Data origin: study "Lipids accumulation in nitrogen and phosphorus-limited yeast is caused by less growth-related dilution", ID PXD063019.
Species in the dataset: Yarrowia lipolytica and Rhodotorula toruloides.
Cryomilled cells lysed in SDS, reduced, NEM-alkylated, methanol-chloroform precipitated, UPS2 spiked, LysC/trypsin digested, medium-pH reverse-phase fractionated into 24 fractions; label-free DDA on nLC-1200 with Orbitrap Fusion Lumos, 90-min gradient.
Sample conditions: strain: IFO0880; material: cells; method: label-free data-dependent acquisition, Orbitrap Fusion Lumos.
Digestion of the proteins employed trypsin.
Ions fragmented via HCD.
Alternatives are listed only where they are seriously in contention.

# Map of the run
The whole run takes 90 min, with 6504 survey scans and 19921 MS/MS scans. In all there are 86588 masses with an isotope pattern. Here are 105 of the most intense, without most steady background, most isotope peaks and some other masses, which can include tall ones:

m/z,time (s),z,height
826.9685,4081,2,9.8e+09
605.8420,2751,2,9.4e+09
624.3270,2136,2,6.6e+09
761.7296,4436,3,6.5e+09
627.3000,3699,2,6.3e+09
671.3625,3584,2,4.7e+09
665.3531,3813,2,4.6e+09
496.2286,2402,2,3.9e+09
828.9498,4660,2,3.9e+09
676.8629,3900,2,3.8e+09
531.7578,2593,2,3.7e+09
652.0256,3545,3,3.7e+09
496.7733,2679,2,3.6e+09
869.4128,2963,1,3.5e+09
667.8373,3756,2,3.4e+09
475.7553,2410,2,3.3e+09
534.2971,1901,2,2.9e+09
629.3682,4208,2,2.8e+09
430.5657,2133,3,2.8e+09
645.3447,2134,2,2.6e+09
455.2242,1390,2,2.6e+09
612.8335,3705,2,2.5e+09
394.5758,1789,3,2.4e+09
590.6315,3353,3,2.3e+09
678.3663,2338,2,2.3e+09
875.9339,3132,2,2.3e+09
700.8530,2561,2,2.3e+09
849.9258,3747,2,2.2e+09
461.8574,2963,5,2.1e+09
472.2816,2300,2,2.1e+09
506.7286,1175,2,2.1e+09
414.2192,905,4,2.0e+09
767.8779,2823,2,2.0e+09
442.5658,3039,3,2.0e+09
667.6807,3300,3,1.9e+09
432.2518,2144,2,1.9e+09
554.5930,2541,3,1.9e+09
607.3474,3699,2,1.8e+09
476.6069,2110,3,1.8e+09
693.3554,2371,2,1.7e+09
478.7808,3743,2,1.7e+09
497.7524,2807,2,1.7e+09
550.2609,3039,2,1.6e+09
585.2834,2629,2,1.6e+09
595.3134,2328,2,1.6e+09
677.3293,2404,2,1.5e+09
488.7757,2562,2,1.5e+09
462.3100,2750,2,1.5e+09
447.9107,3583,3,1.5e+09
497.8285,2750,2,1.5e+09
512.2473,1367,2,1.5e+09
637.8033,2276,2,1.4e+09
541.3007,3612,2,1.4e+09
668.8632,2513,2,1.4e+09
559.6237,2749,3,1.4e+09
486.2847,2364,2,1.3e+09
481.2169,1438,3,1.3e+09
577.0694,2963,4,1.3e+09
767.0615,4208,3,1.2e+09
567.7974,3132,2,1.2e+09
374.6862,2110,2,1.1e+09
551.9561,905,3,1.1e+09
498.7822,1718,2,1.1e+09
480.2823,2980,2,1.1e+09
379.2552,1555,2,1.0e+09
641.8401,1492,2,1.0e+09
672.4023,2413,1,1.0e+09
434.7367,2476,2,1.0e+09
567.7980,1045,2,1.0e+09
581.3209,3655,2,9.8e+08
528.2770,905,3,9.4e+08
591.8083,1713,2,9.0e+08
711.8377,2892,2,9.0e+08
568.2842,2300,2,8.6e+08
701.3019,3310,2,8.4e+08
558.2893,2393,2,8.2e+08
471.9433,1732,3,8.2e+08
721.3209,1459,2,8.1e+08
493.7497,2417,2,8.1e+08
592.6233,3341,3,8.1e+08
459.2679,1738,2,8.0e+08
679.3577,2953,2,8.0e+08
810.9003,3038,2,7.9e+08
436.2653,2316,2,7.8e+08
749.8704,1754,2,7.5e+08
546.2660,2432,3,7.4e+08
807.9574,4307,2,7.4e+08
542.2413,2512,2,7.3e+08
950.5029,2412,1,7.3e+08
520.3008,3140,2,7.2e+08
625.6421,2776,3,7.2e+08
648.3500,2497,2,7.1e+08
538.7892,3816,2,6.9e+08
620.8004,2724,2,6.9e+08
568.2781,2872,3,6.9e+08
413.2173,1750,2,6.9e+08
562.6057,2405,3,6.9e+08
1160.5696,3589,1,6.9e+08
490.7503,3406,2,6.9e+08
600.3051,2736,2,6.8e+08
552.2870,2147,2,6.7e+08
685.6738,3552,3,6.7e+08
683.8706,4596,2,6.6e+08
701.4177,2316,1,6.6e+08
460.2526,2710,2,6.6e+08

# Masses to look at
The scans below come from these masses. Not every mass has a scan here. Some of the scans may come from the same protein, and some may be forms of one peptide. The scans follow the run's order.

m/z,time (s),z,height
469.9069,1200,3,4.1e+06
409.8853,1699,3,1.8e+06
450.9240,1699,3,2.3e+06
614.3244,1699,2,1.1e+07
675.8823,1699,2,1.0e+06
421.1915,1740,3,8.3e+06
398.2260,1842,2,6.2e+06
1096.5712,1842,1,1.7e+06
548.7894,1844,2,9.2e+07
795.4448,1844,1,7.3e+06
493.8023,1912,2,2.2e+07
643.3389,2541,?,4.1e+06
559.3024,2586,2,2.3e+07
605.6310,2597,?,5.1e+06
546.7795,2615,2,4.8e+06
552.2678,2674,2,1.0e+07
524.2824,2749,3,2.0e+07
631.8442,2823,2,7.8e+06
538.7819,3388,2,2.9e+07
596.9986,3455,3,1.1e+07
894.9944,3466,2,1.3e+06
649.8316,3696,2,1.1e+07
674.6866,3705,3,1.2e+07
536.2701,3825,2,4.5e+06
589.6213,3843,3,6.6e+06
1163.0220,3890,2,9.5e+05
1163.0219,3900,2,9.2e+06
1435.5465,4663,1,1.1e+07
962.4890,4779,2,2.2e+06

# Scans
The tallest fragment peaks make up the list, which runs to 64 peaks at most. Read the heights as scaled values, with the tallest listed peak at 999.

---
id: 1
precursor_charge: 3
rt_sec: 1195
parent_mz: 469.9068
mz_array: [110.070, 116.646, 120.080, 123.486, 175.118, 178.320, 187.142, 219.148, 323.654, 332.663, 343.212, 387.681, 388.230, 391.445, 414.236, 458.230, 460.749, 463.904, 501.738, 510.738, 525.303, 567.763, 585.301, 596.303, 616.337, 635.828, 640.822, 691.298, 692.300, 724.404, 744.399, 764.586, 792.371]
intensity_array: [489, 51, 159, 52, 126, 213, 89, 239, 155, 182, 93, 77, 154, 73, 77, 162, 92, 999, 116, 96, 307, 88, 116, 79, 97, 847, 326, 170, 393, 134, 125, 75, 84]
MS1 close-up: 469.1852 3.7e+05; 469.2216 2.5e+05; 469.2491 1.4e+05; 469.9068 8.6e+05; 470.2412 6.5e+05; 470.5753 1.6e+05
Candidate sequences:
  HTRPGDQLDNVR (prob. 99%)
Protein: BY PROTMAP: gi|472588148|gb|EMS25620.1| sulfate permease [Rhodosporidium toruloides NP11] gi|647395934|emb|CDR37845.1| RHTO0S03e00254g1_1 [Rhodosporidium toruloides] (FGENESH: predicted gene_8.42, A0A0K3CME0)
Annotated peaks: immonium H at 110.070, y1 at 175.118, b6-H2O++ at 323.654, b6++ at 332.663, b7-H2O++ at 387.681, y3 at 388.230, precursor-H2O+++ at 463.904, b9-H2O++ at 501.738, b9++ at 510.738, b10++ at 567.763, y10++ at 585.301, y5 at 616.337, y11++ at 635.828, y6 at 744.399, b7 at 792.371

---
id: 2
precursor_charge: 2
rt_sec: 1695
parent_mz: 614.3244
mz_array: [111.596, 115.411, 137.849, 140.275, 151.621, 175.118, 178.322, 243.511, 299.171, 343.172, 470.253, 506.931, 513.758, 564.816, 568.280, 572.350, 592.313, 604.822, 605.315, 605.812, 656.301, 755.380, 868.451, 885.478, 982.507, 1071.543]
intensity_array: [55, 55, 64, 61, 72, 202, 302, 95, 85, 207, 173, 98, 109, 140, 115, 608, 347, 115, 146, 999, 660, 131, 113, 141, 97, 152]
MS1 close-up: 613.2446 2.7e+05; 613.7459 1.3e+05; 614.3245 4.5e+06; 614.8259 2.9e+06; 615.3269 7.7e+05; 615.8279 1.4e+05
Candidate sequences:
  RGETPDVINAR (prob. 99%)
Protein: BY PROTMAP: gi|814539774|emb|CEQ42897.1| SPOSA6832_04768, partial [Sporidiobolus salmonicolor] (FGENESH: predicted gene_5.596, A0A0K3CF87)
Annotated peaks: y1 at 175.118, int(INA) at 299.171, b3 at 343.172, y5 at 572.350, precursor-H2O++ at 605.315, precursor-NH3++ at 605.812, b6 at 656.301, b8 at 868.451, y8 at 885.478, b9 at 982.507, y10 at 1071.543

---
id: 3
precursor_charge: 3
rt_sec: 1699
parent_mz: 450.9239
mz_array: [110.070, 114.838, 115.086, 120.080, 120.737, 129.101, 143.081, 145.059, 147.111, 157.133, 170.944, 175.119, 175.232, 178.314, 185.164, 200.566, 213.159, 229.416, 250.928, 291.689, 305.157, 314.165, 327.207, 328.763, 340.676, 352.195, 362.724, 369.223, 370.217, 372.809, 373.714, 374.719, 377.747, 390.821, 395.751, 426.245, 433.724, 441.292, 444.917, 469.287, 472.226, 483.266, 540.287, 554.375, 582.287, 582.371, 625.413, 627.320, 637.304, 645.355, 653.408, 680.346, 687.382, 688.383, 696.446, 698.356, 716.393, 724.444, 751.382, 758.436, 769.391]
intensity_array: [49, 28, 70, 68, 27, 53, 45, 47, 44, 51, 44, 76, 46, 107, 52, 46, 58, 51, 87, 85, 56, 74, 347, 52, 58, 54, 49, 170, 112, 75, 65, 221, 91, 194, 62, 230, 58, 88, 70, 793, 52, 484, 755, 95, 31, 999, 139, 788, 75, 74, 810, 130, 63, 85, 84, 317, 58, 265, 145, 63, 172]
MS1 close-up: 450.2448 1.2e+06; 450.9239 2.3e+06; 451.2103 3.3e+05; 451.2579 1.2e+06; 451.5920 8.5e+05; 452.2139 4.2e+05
Candidate sequences:
  RAAAVLAASGGGPPR (prob. 99%)
Protein: Uncharacterized protein (FGENESH: predicted gene_12.83, A0A0K3CMY3)
Annotated peaks: int(AA-CO) at 115.086, int(AA) at 143.081, int(SG) at 145.059, y1 at 175.119, int(VL-CO) at 185.164, int(VL) at 213.159, b6++ at 291.689, y7-H2O++ at 305.157, y7++ at 314.165, b7++ at 327.207, y8-H2O++ at 340.676, y3-NH3 at 352.195, b8++ at 362.724, y3 at 369.223, b4 at 370.217, y4 at 426.245, a5 at 441.292, precursor-H2O+++ at 444.917, b5 at 469.287, y5 at 483.266, y6 at 540.287, a6 at 554.375, b6 at 582.371, a7 at 625.413, y7 at 627.320, b7 at 653.408, y8-H2O at 680.346, a8 at 696.446, y8 at 698.356, b8 at 724.444, y9-H2O at 751.382, y9 at 769.391

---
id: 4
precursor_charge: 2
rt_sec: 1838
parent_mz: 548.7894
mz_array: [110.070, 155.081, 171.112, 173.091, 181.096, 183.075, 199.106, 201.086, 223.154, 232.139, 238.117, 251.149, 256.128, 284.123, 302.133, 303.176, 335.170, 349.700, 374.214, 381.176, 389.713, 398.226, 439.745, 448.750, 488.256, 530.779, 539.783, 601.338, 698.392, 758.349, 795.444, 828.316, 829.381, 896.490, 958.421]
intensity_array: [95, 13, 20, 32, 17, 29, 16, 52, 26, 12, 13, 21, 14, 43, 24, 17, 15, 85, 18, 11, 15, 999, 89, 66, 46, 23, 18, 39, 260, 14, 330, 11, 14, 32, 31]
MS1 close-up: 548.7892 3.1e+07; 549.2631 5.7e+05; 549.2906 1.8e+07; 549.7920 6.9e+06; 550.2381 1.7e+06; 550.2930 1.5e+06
Candidate sequences:
  EATPPLNAAGR (prob. 99%)
Protein: cAMP-dependent protein kinase regulatory subunit (RHTO0S_05e01640g, A0A061AY57)
Annotated peaks: int(TP-CO) at 171.112, a2 at 173.091, int(TP-H2O) at 181.096, b2-H2O at 183.075, int(TP) at 199.106, b2 at 201.086, y2 at 232.139, b3-H2O at 284.123, b3 at 302.133, y3 at 303.176, y7++ at 349.700, y4 at 374.214, b4-H2O at 381.176, y8-NH3++ at 389.713, y8++ at 398.226, y9-H2O++ at 439.745, y9++ at 448.750, y5 at 488.256, precursor-H2O++ at 539.783, y6 at 601.338, y7 at 698.392, y8 at 795.444, y9 at 896.490

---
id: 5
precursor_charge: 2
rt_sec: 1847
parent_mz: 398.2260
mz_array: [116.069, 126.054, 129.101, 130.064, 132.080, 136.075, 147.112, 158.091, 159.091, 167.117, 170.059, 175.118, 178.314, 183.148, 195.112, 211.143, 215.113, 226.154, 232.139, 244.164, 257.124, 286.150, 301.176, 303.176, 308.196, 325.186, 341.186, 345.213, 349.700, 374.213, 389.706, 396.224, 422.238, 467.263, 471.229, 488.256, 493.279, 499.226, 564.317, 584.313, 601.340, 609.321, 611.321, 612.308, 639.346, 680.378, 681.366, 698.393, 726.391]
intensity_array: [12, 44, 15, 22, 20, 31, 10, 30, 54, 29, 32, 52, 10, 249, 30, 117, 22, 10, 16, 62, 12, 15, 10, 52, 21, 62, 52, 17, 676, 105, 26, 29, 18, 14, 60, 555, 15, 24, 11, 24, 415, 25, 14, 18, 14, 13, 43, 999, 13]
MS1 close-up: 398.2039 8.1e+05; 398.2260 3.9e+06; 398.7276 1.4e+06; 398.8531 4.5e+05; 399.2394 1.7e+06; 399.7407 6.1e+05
Compared with scan 4, this peptide measures about 301.13 Da lighter. The peaks in common include scan 4's y2, y3, y4, y5, y6, y7 and y7++.
Candidate sequences:
  PPLNAAGR (prob. 99%)
Protein: cAMP-dependent protein kinase regulatory subunit (RHTO0S_05e01640g, A0A061AY57)
Annotated peaks: y1-NH3 at 158.091, a2 at 167.117, y1 at 175.118, int(PL-CO) at 183.148, b2 at 195.112, int(PL) at 211.143, y2-NH3 at 215.113, y2 at 232.139, int(NAA) at 257.124, y3-NH3 at 286.150, y6++ at 301.176, y3 at 303.176, b3 at 308.196, int(PLN) at 325.186, y7-NH3++ at 341.186, y7++ at 349.700, y4 at 374.213, int(PLNA) at 396.224, b4 at 422.238, int(PLNAA) at 467.263, y5-NH3 at 471.229, y5 at 488.256, b5 at 493.279, b6 at 564.317, y6-NH3 at 584.313, y6 at 601.340, y7-NH3 at 681.366, y7 at 698.393

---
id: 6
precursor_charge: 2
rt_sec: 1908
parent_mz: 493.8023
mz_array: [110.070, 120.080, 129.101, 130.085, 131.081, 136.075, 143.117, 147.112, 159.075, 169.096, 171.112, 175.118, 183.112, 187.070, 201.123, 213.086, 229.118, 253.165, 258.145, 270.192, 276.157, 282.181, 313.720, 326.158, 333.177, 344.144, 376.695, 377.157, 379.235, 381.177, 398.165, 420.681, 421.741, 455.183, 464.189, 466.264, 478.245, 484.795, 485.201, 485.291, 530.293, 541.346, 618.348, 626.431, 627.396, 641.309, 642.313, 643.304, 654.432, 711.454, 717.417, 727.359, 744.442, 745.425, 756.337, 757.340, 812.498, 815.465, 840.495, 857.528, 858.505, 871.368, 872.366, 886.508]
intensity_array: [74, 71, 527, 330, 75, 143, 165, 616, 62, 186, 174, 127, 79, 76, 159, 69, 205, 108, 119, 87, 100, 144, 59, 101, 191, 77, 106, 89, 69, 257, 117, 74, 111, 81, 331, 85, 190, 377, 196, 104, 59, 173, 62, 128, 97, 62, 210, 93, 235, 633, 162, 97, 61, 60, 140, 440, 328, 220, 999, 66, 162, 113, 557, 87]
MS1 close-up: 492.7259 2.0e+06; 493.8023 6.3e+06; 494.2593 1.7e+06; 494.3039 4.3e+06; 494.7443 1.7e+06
Candidate sequences:
  LRVATLGEK (prob. 99%)
Protein: cAMP-dependent protein kinase regulatory subunit (RHTO0S_05e01640g, A0A061AY57)
Annotated peaks: y1-H2O at 129.101, y1-NH3 at 130.085, y1 at 147.112, b2-NH3 at 253.165, y2-H2O at 258.145, b2 at 270.192, y2 at 276.157, y3 at 333.177, precursor-H2O++ at 484.795, precursor-NH3++ at 485.291, b5 at 541.346, y6 at 618.348, b6 at 654.432, b7 at 711.454, y7 at 717.417, a8 at 812.498, b8 at 840.495

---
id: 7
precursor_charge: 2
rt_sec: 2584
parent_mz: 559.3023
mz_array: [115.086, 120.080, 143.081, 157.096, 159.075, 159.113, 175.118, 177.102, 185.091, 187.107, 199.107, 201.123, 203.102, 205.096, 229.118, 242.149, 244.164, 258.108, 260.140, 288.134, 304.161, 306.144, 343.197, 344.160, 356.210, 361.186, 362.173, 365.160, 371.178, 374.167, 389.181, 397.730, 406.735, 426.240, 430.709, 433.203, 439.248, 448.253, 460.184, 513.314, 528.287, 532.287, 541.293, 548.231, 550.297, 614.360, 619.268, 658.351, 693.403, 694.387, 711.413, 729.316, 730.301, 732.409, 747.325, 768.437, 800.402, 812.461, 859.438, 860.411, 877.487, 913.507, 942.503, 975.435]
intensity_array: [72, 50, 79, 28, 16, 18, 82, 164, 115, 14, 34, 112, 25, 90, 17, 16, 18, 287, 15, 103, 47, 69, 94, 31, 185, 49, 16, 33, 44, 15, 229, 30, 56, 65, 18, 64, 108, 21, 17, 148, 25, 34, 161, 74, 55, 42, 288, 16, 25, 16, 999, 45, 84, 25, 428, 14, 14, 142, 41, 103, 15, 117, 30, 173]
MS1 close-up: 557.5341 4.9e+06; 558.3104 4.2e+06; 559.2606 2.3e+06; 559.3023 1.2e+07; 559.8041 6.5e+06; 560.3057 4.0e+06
Candidate sequences:
  GFTTPTPIQR (prob. 99%)
Protein: RNA helicase (FGENESH: predicted gene_2.18, A0A0K3C806)
Annotated peaks: immonium F at 120.080, y1 at 175.118, a2 at 177.102, int(TT-H2O) at 185.091, int(TP) at 199.107, int(TT) at 203.102, b2 at 205.096, int(IQ) at 242.149, b3-H2O at 288.134, b3 at 306.144, y6++ at 356.210, b4-H2O at 389.181, y7-H2O++ at 397.730, y7++ at 406.735, y8-H2O++ at 448.253, y4 at 513.314, precursor-H2O++ at 550.297, y5 at 614.360, y6-H2O at 693.403, y6-NH3 at 694.387, y6 at 711.413, y7 at 812.461, y8 at 913.507

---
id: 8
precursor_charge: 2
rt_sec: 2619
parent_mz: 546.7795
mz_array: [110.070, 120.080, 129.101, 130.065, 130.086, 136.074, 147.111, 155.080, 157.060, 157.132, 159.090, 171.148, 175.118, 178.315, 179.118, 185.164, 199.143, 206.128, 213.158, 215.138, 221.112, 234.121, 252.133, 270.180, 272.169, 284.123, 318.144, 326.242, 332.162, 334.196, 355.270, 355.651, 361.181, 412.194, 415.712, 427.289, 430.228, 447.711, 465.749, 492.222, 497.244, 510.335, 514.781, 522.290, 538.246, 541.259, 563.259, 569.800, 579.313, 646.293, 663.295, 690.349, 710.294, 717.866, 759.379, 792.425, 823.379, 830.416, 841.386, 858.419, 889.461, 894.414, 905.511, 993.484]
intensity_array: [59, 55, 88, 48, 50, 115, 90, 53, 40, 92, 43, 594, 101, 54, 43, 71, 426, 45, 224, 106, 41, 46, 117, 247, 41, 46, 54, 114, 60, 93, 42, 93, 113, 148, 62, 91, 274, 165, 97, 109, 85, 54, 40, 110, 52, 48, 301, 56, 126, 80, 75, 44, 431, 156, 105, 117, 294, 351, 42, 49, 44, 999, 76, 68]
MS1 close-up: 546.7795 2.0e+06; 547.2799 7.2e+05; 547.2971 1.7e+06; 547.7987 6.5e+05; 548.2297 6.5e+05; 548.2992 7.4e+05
Candidate sequences:
  VVALM[+15.9949]AMGER (prob. 99%)
Protein: BY PROTMAP: gi|342321151|gb|EGU13086.1| Kelch repeat protein [Rhodotorula glutinis ATCC 204091] (FGENESH: predicted gene_12.264, A0A0K3CMN8)
Annotated peaks: a2 at 171.148, y1 at 175.118, b2 at 199.143, b3 at 270.180, int(ALM[+15.9949]) at 332.162, y6++ at 355.651, y3 at 361.181, y7++ at 412.194, y8-CH4SO++ at 415.712, y8++ at 447.711, y4 at 492.222, y9++ at 497.244, precursor-CH4SO++ at 514.781, y5 at 563.259, y6-CH4SO at 646.293, y6 at 710.294, y7-CH4SO at 759.379, y7 at 823.379, y8-CH4SO at 830.416, y8 at 894.414, y9 at 993.484

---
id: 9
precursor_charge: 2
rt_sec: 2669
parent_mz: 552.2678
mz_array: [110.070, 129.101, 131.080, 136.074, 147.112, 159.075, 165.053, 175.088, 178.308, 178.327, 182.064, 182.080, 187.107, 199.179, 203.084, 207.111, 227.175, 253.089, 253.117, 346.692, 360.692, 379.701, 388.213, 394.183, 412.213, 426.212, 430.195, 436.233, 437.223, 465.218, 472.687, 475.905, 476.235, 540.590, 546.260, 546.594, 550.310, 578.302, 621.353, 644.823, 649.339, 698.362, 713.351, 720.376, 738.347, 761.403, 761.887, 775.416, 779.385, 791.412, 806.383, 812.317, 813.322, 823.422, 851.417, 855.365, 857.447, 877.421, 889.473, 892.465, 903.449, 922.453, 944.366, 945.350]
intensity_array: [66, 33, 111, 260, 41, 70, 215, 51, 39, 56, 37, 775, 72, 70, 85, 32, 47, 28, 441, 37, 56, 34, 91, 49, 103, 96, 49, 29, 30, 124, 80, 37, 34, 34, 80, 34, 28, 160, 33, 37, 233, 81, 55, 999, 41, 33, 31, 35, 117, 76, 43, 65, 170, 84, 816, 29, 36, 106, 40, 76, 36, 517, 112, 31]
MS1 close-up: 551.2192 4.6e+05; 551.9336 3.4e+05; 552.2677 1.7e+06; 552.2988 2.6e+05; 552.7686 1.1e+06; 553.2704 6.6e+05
Candidate sequences:
  AGGAHAIAAMAY (prob. 99%)
Protein: Histidine biosynthesis trifunctional protein (AAT19DRAFT_11646, A0A2S9ZW91)
Annotated peaks: immonium H at 110.070, immonium Y at 136.074, int(AM-CO) at 175.088, y1 at 182.080, int(AM) at 203.084, y2 at 253.117, b9++ at 360.692, b5 at 394.183, b10++ at 426.212, a6 at 437.223, b6 at 465.218, a7 at 550.310, b7 at 578.302, b8 at 649.339, b9 at 720.376, a10 at 823.422, b10 at 851.417, b11 at 922.453

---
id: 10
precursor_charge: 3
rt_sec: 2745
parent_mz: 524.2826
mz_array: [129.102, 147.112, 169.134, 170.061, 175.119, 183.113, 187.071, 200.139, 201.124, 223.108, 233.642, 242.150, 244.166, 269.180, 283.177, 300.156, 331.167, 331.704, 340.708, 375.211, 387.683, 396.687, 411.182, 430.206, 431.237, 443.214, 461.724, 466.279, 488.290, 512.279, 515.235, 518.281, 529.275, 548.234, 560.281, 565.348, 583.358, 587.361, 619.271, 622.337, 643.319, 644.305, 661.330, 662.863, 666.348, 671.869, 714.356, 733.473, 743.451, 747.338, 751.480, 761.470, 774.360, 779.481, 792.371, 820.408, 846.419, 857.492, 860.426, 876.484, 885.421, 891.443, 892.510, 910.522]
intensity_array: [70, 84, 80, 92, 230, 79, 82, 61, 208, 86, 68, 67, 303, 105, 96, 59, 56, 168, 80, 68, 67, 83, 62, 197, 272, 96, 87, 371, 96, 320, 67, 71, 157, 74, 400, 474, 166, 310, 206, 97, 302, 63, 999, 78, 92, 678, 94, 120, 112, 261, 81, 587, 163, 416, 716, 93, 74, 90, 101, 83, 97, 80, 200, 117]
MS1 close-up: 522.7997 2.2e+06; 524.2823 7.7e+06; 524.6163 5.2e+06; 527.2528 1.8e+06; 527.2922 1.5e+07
Candidate sequences:
  EVVRVPVMTEQQR (prob. 99%)
Protein: RNA helicase (FGENESH: predicted gene_2.18, A0A0K3C806)
Annotated peaks: y1 at 175.119, a2 at 201.124, b4-H2O++ at 233.642, b5-H2O++ at 283.177, y5++ at 331.167, b6-H2O++ at 331.704, b6++ at 340.708, y6-H2O++ at 387.683, y6++ at 396.687, y3 at 431.237, b4-H2O at 466.279, precursor-H2O+++ at 518.281, y4 at 560.281, b5-H2O at 565.348, b5 at 583.358, y10++ at 622.337, y5-H2O at 643.319, y5-NH3 at 644.305, y5 at 661.330, y11-H2O++ at 662.863, y11++ at 671.869, a7 at 751.480, b7-H2O at 761.470, y6-H2O at 774.360, b7 at 779.481, y6 at 792.371, y7 at 891.443, b8-H2O at 892.510, b8 at 910.522

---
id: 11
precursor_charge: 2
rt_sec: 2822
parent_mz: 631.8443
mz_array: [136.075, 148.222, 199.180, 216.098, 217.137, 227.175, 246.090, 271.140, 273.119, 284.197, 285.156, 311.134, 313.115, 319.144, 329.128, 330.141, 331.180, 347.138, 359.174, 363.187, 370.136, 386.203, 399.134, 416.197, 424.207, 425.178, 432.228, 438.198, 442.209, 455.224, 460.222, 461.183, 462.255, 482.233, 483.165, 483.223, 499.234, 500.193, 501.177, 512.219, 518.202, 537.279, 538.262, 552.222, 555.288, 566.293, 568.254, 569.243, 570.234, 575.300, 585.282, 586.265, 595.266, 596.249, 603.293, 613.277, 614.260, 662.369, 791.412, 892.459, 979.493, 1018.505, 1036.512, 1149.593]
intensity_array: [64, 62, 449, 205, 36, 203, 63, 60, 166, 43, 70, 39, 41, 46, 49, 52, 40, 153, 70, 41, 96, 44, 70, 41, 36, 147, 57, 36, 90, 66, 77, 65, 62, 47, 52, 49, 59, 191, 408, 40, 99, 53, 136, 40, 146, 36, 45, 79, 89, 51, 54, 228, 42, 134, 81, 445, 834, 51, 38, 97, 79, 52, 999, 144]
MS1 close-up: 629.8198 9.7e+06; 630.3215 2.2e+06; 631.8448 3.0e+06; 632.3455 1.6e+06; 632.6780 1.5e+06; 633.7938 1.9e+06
Candidate sequences:
  ILGSTESIVTDK (prob. 99%)
Protein: RNA helicase (FGENESH: predicted gene_2.18, A0A0K3C806)
Annotated peaks: a2 at 199.180, b2 at 227.175, b3 at 284.197, y3 at 363.187, y4 at 462.255, y11-H2O++ at 566.293, y11++ at 575.300, y6 at 662.369, y7 at 791.412, y8 at 892.459, y9 at 979.493, y10-H2O at 1018.505, y10 at 1036.512, y11 at 1149.593

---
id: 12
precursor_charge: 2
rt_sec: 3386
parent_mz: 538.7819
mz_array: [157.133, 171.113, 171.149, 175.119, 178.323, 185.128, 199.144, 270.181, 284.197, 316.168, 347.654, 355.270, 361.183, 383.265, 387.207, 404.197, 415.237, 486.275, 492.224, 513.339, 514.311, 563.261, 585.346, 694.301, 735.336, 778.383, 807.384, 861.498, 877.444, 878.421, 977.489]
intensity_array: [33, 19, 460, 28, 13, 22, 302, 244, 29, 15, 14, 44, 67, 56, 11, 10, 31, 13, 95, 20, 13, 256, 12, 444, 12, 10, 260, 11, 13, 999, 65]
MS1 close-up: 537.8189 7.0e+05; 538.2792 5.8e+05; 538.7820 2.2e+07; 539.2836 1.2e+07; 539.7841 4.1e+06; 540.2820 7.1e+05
Against scan 8, this peptide measures about 16.00 Da lighter. Recurring here: scan 8's b2, b3, y1, y3, y4 and y5. Shifted by that mass, divided by the ion's charge: that scan's y6 to 694.301, y6++ to 347.654, y7 to 807.384, y7++ to 404.197, y8 to 878.421.
Candidate sequences:
  VVALMAMGER (prob. 99%)
Protein: BY PROTMAP: gi|342321151|gb|EGU13086.1| Kelch repeat protein [Rhodotorula glutinis ATCC 204091] (FGENESH: predicted gene_12.264, A0A0K3CMN8)
Annotated peaks: int(AL-CO) at 157.133, int(VA) at 171.113, a2 at 171.149, y1 at 175.119, int(AL) at 185.128, b2 at 199.144, b3 at 270.181, int(VAL) at 284.197, int(ALM) at 316.168, y6++ at 347.654, a4 at 355.270, y3 at 361.183, b4 at 383.265, int(ALMA) at 387.207, y7++ at 404.197, int(VALM) at 415.237, y4 at 492.224, b5 at 514.311, y5 at 563.261, b6 at 585.346, y6 at 694.301, y7 at 807.384, y8 at 878.421, y9 at 977.489

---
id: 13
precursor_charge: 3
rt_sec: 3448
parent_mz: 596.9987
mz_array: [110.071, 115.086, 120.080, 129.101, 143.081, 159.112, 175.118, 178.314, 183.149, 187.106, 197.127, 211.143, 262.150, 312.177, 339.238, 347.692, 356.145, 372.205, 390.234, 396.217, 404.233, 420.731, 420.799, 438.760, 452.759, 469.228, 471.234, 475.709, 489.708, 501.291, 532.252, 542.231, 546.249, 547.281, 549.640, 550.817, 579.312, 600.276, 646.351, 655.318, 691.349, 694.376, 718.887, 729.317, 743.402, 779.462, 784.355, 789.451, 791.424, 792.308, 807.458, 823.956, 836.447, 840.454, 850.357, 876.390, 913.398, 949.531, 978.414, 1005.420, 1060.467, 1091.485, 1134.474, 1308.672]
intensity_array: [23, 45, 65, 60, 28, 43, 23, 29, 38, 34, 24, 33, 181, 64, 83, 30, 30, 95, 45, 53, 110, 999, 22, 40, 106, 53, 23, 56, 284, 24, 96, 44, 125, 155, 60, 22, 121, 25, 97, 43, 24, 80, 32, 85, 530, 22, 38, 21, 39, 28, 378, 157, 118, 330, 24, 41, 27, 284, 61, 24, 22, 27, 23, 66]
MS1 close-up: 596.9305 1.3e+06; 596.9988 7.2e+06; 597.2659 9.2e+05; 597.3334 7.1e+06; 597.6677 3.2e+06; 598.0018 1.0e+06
Candidate sequences:
  AAPLKPEELPPVGIDSR (prob. 99%)
Protein: Glycosyl transferase CAP10 domain-containing protein (AAT19DRAFT_10371, A0A2T0A0K5)
Annotated peaks: a2 at 115.086, b2 at 143.081, y1 at 175.118, int(PL-CO) at 183.149, int(PV) at 197.127, int(PL) at 211.143, y2 at 262.150, int(PLK) at 339.238, int(PEE) at 356.145, y7++ at 372.205, y8++ at 420.731, int(PEEL) at 469.228, y5 at 547.281, y15+++ at 549.640, int(PPVGID) at 579.312, y6 at 646.351, int(PLKPEE) at 694.376, y13++ at 718.887, y7 at 743.402, y15++ at 823.956, b8 at 836.447, y8 at 840.454, b9 at 949.531, y12 at 1308.672
Probably mixed in: HGYIEEFEEIDDHR, charge 3, m/z 596.93; its peaks: y2 at 312.177, b4 at 471.234, y4 at 542.231, b5 at 600.276, b6 at 729.317, y6 at 784.355, b7 at 876.390, y7 at 913.398, y8 at 1060.467, b9 at 1134.474

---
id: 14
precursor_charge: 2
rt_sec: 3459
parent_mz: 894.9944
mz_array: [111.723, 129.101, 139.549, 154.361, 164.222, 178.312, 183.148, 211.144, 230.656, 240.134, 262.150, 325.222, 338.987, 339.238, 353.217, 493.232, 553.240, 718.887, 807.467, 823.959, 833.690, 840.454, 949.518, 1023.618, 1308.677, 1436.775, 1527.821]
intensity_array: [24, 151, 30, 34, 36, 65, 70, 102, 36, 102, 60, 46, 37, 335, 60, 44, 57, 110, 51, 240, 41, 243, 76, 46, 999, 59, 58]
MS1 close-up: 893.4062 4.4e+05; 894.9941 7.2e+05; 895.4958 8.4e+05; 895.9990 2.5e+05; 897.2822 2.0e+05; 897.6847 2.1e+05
The same neutral mass as scan 13, at another charge and at about the same time. Shared peaks include scan 13's b9, y2, y8, y12, y13++ and y15++.
Candidate sequences:
  AAPLKPEELPPVGIDSR (prob. 90%)
Protein: Glycosyl transferase CAP10 domain-containing protein (AAT19DRAFT_10371, A0A2T0A0K5)
Annotated peaks: int(PL-CO) at 183.148, int(PL) at 211.144, b3 at 240.134, y2 at 262.150, a4 at 325.222, int(PLK) at 339.238, b4 at 353.217, y13++ at 718.887, y15++ at 823.959, y8 at 840.454, b9 at 949.518, y12 at 1308.677, y13 at 1436.775, b15 at 1527.821

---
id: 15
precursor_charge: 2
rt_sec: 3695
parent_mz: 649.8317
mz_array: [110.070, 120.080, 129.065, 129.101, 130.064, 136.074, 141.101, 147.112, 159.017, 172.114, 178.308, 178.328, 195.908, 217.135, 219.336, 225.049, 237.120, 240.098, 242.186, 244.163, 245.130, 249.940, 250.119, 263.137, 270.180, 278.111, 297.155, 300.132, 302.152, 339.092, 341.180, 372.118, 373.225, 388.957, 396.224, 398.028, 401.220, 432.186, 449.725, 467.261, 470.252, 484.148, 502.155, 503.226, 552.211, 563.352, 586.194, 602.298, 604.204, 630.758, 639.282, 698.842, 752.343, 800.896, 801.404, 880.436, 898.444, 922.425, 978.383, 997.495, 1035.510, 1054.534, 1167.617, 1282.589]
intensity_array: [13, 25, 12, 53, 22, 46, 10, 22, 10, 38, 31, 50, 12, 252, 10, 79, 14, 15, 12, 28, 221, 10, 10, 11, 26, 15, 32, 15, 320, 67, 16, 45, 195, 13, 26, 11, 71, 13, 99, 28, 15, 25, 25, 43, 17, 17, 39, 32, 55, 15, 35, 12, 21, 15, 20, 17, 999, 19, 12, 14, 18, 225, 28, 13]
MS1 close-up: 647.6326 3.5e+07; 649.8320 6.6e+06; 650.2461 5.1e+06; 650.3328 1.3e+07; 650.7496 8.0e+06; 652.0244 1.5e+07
Candidate sequences:
  MLGVPAQVAGC[+125.0477]K (prob. 99%)
Protein: Histidine biosynthesis trifunctional protein (AAT19DRAFT_11646, A0A2S9ZW91)
Annotated peaks: int(AG) at 129.065, y1-H2O at 129.101, y1 at 147.112, a2 at 217.135, b2 at 245.130, int(LGV) at 270.180, int(PAQ) at 297.155, b3 at 302.152, a4 at 373.225, int(VPAQ) at 396.224, b4 at 401.220, y3 at 432.186, y8++ at 449.725, int(PAQVA) at 467.261, y4 at 503.226, y5 at 602.298, y8 at 898.444, y10 at 1054.534, y11 at 1167.617

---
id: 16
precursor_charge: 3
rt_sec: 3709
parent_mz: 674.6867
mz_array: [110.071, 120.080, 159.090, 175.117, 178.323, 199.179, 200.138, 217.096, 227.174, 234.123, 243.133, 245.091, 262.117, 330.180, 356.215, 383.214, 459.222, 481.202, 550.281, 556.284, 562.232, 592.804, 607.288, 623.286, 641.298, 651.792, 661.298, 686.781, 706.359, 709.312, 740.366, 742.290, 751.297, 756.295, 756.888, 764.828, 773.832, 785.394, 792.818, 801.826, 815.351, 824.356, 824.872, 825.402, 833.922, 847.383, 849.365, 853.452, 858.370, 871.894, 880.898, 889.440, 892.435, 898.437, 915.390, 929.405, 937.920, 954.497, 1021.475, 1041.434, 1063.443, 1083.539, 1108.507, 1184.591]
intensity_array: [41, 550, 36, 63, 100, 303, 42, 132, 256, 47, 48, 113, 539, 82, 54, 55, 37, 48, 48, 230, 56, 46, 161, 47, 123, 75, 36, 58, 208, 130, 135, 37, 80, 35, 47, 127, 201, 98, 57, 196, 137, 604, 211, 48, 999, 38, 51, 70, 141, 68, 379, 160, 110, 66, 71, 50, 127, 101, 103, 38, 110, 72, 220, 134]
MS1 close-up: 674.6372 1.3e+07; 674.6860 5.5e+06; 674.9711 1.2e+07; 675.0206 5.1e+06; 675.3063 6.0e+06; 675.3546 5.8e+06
Candidate sequences:
  ILEPGTGGLTETLVEEHAR (prob. 99%)
Protein: Large ribosomal subunit protein uL29m (FGENESH: predicted gene_14.229, A0A0K3CPB7)
Annotated peaks: immonium H at 110.071, y1 at 175.117, a2 at 199.179, b2 at 227.174, b3 at 356.215, y3 at 383.214, y16+++ at 556.284, y10++ at 592.804, y5-H2O at 623.286, y5 at 641.298, y13++ at 706.359, y6 at 740.366, y14++ at 756.888, y15++ at 785.394, y16-NH3++ at 825.402, y16++ at 833.922, y7 at 853.452, y17-H2O++ at 889.440, y17++ at 898.437, y8 at 954.497, y9 at 1083.539, y10 at 1184.591

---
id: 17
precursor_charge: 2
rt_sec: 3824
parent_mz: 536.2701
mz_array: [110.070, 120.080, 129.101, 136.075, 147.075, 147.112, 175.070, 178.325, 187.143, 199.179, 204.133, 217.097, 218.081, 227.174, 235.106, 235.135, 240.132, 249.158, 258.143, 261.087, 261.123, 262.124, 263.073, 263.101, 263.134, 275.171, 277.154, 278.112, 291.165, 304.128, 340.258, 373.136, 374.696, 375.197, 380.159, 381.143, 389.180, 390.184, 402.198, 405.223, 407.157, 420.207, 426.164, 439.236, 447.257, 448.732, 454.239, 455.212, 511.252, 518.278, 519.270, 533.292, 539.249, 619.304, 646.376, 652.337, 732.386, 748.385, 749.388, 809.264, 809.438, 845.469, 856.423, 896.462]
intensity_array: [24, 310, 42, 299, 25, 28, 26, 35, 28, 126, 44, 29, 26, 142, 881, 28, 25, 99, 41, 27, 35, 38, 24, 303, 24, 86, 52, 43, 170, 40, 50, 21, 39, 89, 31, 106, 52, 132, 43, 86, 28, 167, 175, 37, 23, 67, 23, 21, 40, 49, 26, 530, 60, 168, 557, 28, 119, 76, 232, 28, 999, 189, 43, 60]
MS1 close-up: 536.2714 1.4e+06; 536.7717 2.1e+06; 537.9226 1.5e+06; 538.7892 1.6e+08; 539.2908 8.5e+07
Candidate sequences:
  N[+0.9840]FYIIESGK (prob. 99%)
Protein: cAMP-dependent protein kinase regulatory subunit (RHTO0S_05e01640g, A0A061AY57)
Annotated peaks: immonium F at 120.080, y1-H2O at 129.101, immonium Y at 136.075, y1 at 147.112, int(II-CO) at 199.179, y2 at 204.133, int(II) at 227.174, a2 at 235.106, int(YI-CO) at 249.158, y5-H2O++ at 258.143, b2 at 263.101, int(YI) at 277.154, y3 at 291.165, y4-H2O at 402.198, y7++ at 405.223, y4 at 420.207, b3 at 426.164, a4 at 511.252, y5 at 533.292, b4 at 539.249, y6 at 646.376, b5 at 652.337, y7 at 809.438

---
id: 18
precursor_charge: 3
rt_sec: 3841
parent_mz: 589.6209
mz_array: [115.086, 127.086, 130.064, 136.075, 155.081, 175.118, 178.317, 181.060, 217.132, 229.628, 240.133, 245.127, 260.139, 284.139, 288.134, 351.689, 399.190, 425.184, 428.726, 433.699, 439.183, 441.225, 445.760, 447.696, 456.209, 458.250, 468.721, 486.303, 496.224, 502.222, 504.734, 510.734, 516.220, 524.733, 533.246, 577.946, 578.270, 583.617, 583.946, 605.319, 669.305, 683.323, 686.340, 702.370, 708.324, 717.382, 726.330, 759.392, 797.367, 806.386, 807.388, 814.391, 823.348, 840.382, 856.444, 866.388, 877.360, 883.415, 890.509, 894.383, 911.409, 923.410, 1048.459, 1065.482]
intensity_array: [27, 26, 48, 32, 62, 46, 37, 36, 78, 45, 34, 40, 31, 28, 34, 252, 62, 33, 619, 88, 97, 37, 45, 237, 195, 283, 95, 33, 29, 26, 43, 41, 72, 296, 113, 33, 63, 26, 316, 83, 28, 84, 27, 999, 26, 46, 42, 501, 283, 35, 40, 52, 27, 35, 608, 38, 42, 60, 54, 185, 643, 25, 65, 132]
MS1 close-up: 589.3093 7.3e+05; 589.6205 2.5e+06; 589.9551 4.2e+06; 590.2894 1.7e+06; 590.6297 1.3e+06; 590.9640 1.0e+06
Candidate sequences:
  AGDRPWNNPGPFPWR (prob. 99%)
Protein: BY PROTMAP: gi|472588148|gb|EMS25620.1| sulfate permease [Rhodosporidium toruloides NP11] gi|647395934|emb|CDR37845.1| RHTO0S03e00254g1_1 [Rhodosporidium toruloides] (FGENESH: predicted gene_8.42, A0A0K3CME0)
Annotated peaks: int(PG-CO) at 127.086, int(PG) at 155.081, y1 at 175.118, int(PF-CO) at 217.132, y3++ at 229.628, int(PF) at 245.127, int(PW) at 284.139, y5++ at 351.689, b7++ at 399.190, y7++ at 428.726, y3-NH3 at 441.225, b8-NH3++ at 447.696, b8++ at 456.209, y3 at 458.250, b9-NH3++ at 496.224, b9++ at 504.734, b10-NH3++ at 524.733, b10++ at 533.246, precursor-H2O+++ at 583.617, precursor-NH3+++ at 583.946, y4 at 605.319, b6 at 683.323, y5 at 702.370, y6 at 759.392, b7 at 797.367, y7 at 856.444, a8 at 883.415, b8-NH3 at 894.383, b8 at 911.409, b10-NH3 at 1048.459, b10 at 1065.482

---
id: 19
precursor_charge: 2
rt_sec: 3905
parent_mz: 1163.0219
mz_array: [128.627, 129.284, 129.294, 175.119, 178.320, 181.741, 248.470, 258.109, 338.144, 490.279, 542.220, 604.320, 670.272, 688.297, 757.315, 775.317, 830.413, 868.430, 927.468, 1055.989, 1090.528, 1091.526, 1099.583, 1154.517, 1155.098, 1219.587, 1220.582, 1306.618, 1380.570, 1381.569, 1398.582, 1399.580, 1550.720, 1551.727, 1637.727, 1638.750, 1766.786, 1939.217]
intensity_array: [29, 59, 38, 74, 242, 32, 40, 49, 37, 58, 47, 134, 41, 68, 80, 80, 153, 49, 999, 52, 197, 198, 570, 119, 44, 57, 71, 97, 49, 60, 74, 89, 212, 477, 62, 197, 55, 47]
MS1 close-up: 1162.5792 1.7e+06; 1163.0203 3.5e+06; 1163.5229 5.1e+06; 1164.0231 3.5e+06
Candidate sequences:
  GSASAGEQSPFSEYPPEGGPFAR (prob. 90%)
Protein: a variant or close relative of cAMP-dependent protein kinase regulatory subunit (RHTO0S_05e01640g, A0A061AY57)
Annotated peaks: y1 at 175.119, int(EQ) at 258.109, y4 at 490.279, b7-H2O at 542.220, y6 at 604.320, b8-H2O at 670.272, b8 at 688.297, b9-H2O at 757.315, b9 at 775.317, y8 at 830.413, y9 at 927.468, y10 at 1090.528, y10 M+1 at 1091.526, precursor-NH3++ at 1154.517, y11 at 1219.587, y11 M+1 at 1220.582, y12 at 1306.618, b14-H2O at 1380.570, b14-NH3 at 1381.569, b14 at 1398.582, b14 M+1 at 1399.580, y14 at 1550.720, y15 at 1637.727

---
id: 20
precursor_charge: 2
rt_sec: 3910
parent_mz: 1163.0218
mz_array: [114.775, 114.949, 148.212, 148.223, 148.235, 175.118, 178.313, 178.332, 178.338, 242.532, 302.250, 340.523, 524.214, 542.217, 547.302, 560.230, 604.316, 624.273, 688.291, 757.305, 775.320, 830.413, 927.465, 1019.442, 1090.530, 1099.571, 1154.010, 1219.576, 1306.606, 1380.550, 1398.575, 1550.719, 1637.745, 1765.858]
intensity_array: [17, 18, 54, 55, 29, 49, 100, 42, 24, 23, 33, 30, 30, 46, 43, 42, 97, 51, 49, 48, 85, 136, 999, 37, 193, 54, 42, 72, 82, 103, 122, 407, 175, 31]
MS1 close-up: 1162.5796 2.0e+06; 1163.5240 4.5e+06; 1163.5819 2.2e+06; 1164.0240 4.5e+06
The same precursor as scan 19 and at about the same time. The peaks in common include that scan's y6, y8, y9, y10, y11, y12, y14 and y15.
Candidate sequences:
  GSASAGEQSPFSEYPPEGGPFAR (prob. 99%)
Protein: a variant or close relative of cAMP-dependent protein kinase regulatory subunit (RHTO0S_05e01640g, A0A061AY57)
Annotated peaks: y1 at 175.118, b7-H2O at 542.217, y5 at 547.302, b7 at 560.230, y6 at 604.316, b8 at 688.291, b9-H2O at 757.305, b9 at 775.320, y8 at 830.413, y9 at 927.465, b11 at 1019.442, y10 at 1090.530, precursor-H2O++ at 1154.010, y11 at 1219.576, y12 at 1306.606, b14-H2O at 1380.550, b14 at 1398.575, y14 at 1550.719, y15 at 1637.745

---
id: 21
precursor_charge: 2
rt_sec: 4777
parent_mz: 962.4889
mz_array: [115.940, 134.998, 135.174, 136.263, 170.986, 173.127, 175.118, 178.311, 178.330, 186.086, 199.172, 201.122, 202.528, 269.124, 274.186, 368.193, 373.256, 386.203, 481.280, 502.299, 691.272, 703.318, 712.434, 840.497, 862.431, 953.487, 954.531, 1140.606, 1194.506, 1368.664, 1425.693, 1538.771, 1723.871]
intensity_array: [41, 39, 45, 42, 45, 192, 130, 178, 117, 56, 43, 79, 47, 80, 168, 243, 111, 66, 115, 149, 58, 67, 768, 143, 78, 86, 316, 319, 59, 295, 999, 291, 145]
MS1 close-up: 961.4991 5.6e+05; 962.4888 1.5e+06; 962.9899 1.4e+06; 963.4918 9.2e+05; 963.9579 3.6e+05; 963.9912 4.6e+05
Candidate sequences:
  TVGGALGC[+125.0477]WNQPIEVVR (prob. 99%)
Protein: Mitochondrial carrier protein, tricarboxylate carrier (Rt10032_c01g0519, A0A511K838)
Annotated peaks: a2 at 173.127, y1 at 175.118, int(GGA) at 186.086, b2 at 201.122, y2 at 274.186, b5-H2O at 368.193, y3 at 373.256, b5 at 386.203, b6-H2O at 481.280, y4 at 502.299, y6 at 712.434, y7 at 840.497, y15++ at 862.431, precursor-H2O++ at 953.487, y8 at 954.531, y9 at 1140.606, y10 at 1368.664, y11 at 1425.693, y12 at 1538.771, y15 at 1723.871

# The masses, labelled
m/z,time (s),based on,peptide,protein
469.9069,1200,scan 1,HTRPGDQLDNVR,BY PROTMAP: gi|472588148|gb|EMS25620.1| sulfate permease [Rhodosporidium toruloides NP11] gi|647395934|emb|CDR37845.1| RHTO0S03e00254g1_1 [Rhodosporidium toruloides] (A0A0K3CME0)
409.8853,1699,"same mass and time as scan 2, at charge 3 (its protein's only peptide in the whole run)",RGETPDVINAR,"BY PROTMAP: gi|814539774|emb|CEQ42897.1| SPOSA6832_04768, partial [Sporidiobolus salmonicolor] (A0A0K3CF87) (rests on one peptide)"
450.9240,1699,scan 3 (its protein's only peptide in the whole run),RAAAVLAASGGGPPR,Uncharacterized protein (A0A0K3CMY3) (rests on one peptide)
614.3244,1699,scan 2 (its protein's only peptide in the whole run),RGETPDVINAR,"BY PROTMAP: gi|814539774|emb|CEQ42897.1| SPOSA6832_04768, partial [Sporidiobolus salmonicolor] (A0A0K3CF87) (rests on one peptide)"
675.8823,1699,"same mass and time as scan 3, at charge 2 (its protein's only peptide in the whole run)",RAAAVLAASGGGPPR,Uncharacterized protein (A0A0K3CMY3) (rests on one peptide)
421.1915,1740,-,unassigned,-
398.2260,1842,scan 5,PPLNAAGR,cAMP-dependent protein kinase regulatory subunit (A0A061AY57)
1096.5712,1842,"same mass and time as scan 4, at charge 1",EATPPLNAAGR,cAMP-dependent protein kinase regulatory subunit (A0A061AY57)
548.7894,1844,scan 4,EATPPLNAAGR,cAMP-dependent protein kinase regulatory subunit (A0A061AY57)
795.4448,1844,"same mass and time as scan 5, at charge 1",PPLNAAGR,cAMP-dependent protein kinase regulatory subunit (A0A061AY57)
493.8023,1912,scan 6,LRVATLGEK,cAMP-dependent protein kinase regulatory subunit (A0A061AY57)
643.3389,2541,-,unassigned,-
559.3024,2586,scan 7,GFTTPTPIQR,RNA helicase (A0A0K3C806)
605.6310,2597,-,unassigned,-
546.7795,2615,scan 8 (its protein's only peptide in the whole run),VVALM[+15.9949]AMGER,BY PROTMAP: gi|342321151|gb|EGU13086.1| Kelch repeat protein [Rhodotorula glutinis ATCC 204091] (A0A0K3CMN8) (rests on one peptide)
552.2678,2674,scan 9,AGGAHAIAAMAY,Histidine biosynthesis trifunctional protein (A0A2S9ZW91)
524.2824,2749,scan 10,EVVRVPVMTEQQR,RNA helicase (A0A0K3C806)
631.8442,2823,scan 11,ILGSTESIVTDK,RNA helicase (A0A0K3C806)
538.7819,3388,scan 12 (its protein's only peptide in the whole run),VVALMAMGER,BY PROTMAP: gi|342321151|gb|EGU13086.1| Kelch repeat protein [Rhodotorula glutinis ATCC 204091] (A0A0K3CMN8) (rests on one peptide)
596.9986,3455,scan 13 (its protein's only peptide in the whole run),AAPLKPEELPPVGIDSR,Glycosyl transferase CAP10 domain-containing protein (A0A2T0A0K5) (rests on one peptide)
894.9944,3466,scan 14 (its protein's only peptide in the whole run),AAPLKPEELPPVGIDSR,Glycosyl transferase CAP10 domain-containing protein (A0A2T0A0K5) (rests on one peptide)
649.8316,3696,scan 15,MLGVPAQVAGC[+125.0477]K,Histidine biosynthesis trifunctional protein (A0A2S9ZW91)
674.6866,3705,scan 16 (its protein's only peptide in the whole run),ILEPGTGGLTETLVEEHAR,Large ribosomal subunit protein uL29m (A0A0K3CPB7) (rests on one peptide)
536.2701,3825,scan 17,N[+0.9840]FYIIESGK,cAMP-dependent protein kinase regulatory subunit (A0A061AY57)
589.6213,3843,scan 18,AGDRPWNNPGPFPWR,BY PROTMAP: gi|472588148|gb|EMS25620.1| sulfate permease [Rhodosporidium toruloides NP11] gi|647395934|emb|CDR37845.1| RHTO0S03e00254g1_1 [Rhodosporidium toruloides] (A0A0K3CME0)
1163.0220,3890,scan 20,GSASAGEQSPFSEYPPEGGPFAR,a variant or close relative of cAMP-dependent protein kinase regulatory subunit (A0A061AY57)
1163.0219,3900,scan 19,GSASAGEQSPFSEYPPEGGPFAR,a variant or close relative of cAMP-dependent protein kinase regulatory subunit (A0A061AY57)
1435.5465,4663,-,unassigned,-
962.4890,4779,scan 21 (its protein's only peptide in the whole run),TVGGALGC[+125.0477]WNQPIEVVR,"Mitochondrial carrier protein, tricarboxylate carrier (A0A511K838) (rests on one peptide)"

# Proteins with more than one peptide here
- Scans 1 and 18: 2 peptides of BY PROTMAP: gi|472588148|gb|EMS25620.1| sulfate permease [Rhodosporidium toruloides NP11] gi|647395934|emb|CDR37845.1| RHTO0S03e00254g1_1 [Rhodosporidium toruloides] (FGENESH: predicted gene_8.42, A0A0K3CME0). These scans cover residues 606-632 of its 848 residues.
- Scans 4, 5, 6, 17, 19 and 20: 5 peptides of cAMP-dependent protein kinase regulatory subunit (RHTO0S_05e01640g, A0A061AY57) or of its close relatives.
- Scans 7, 10 and 11: 3 peptides of RNA helicase (FGENESH: predicted gene_2.18, A0A0K3C806). These scans cover residues 110-119, 125-136 and 348-360 of its 1021 residues.
- Scans 9 and 15: 2 peptides of Histidine biosynthesis trifunctional protein (AAT19DRAFT_11646, A0A2S9ZW91). These scans cover residues 580-591 and 624-635 of its 878 residues.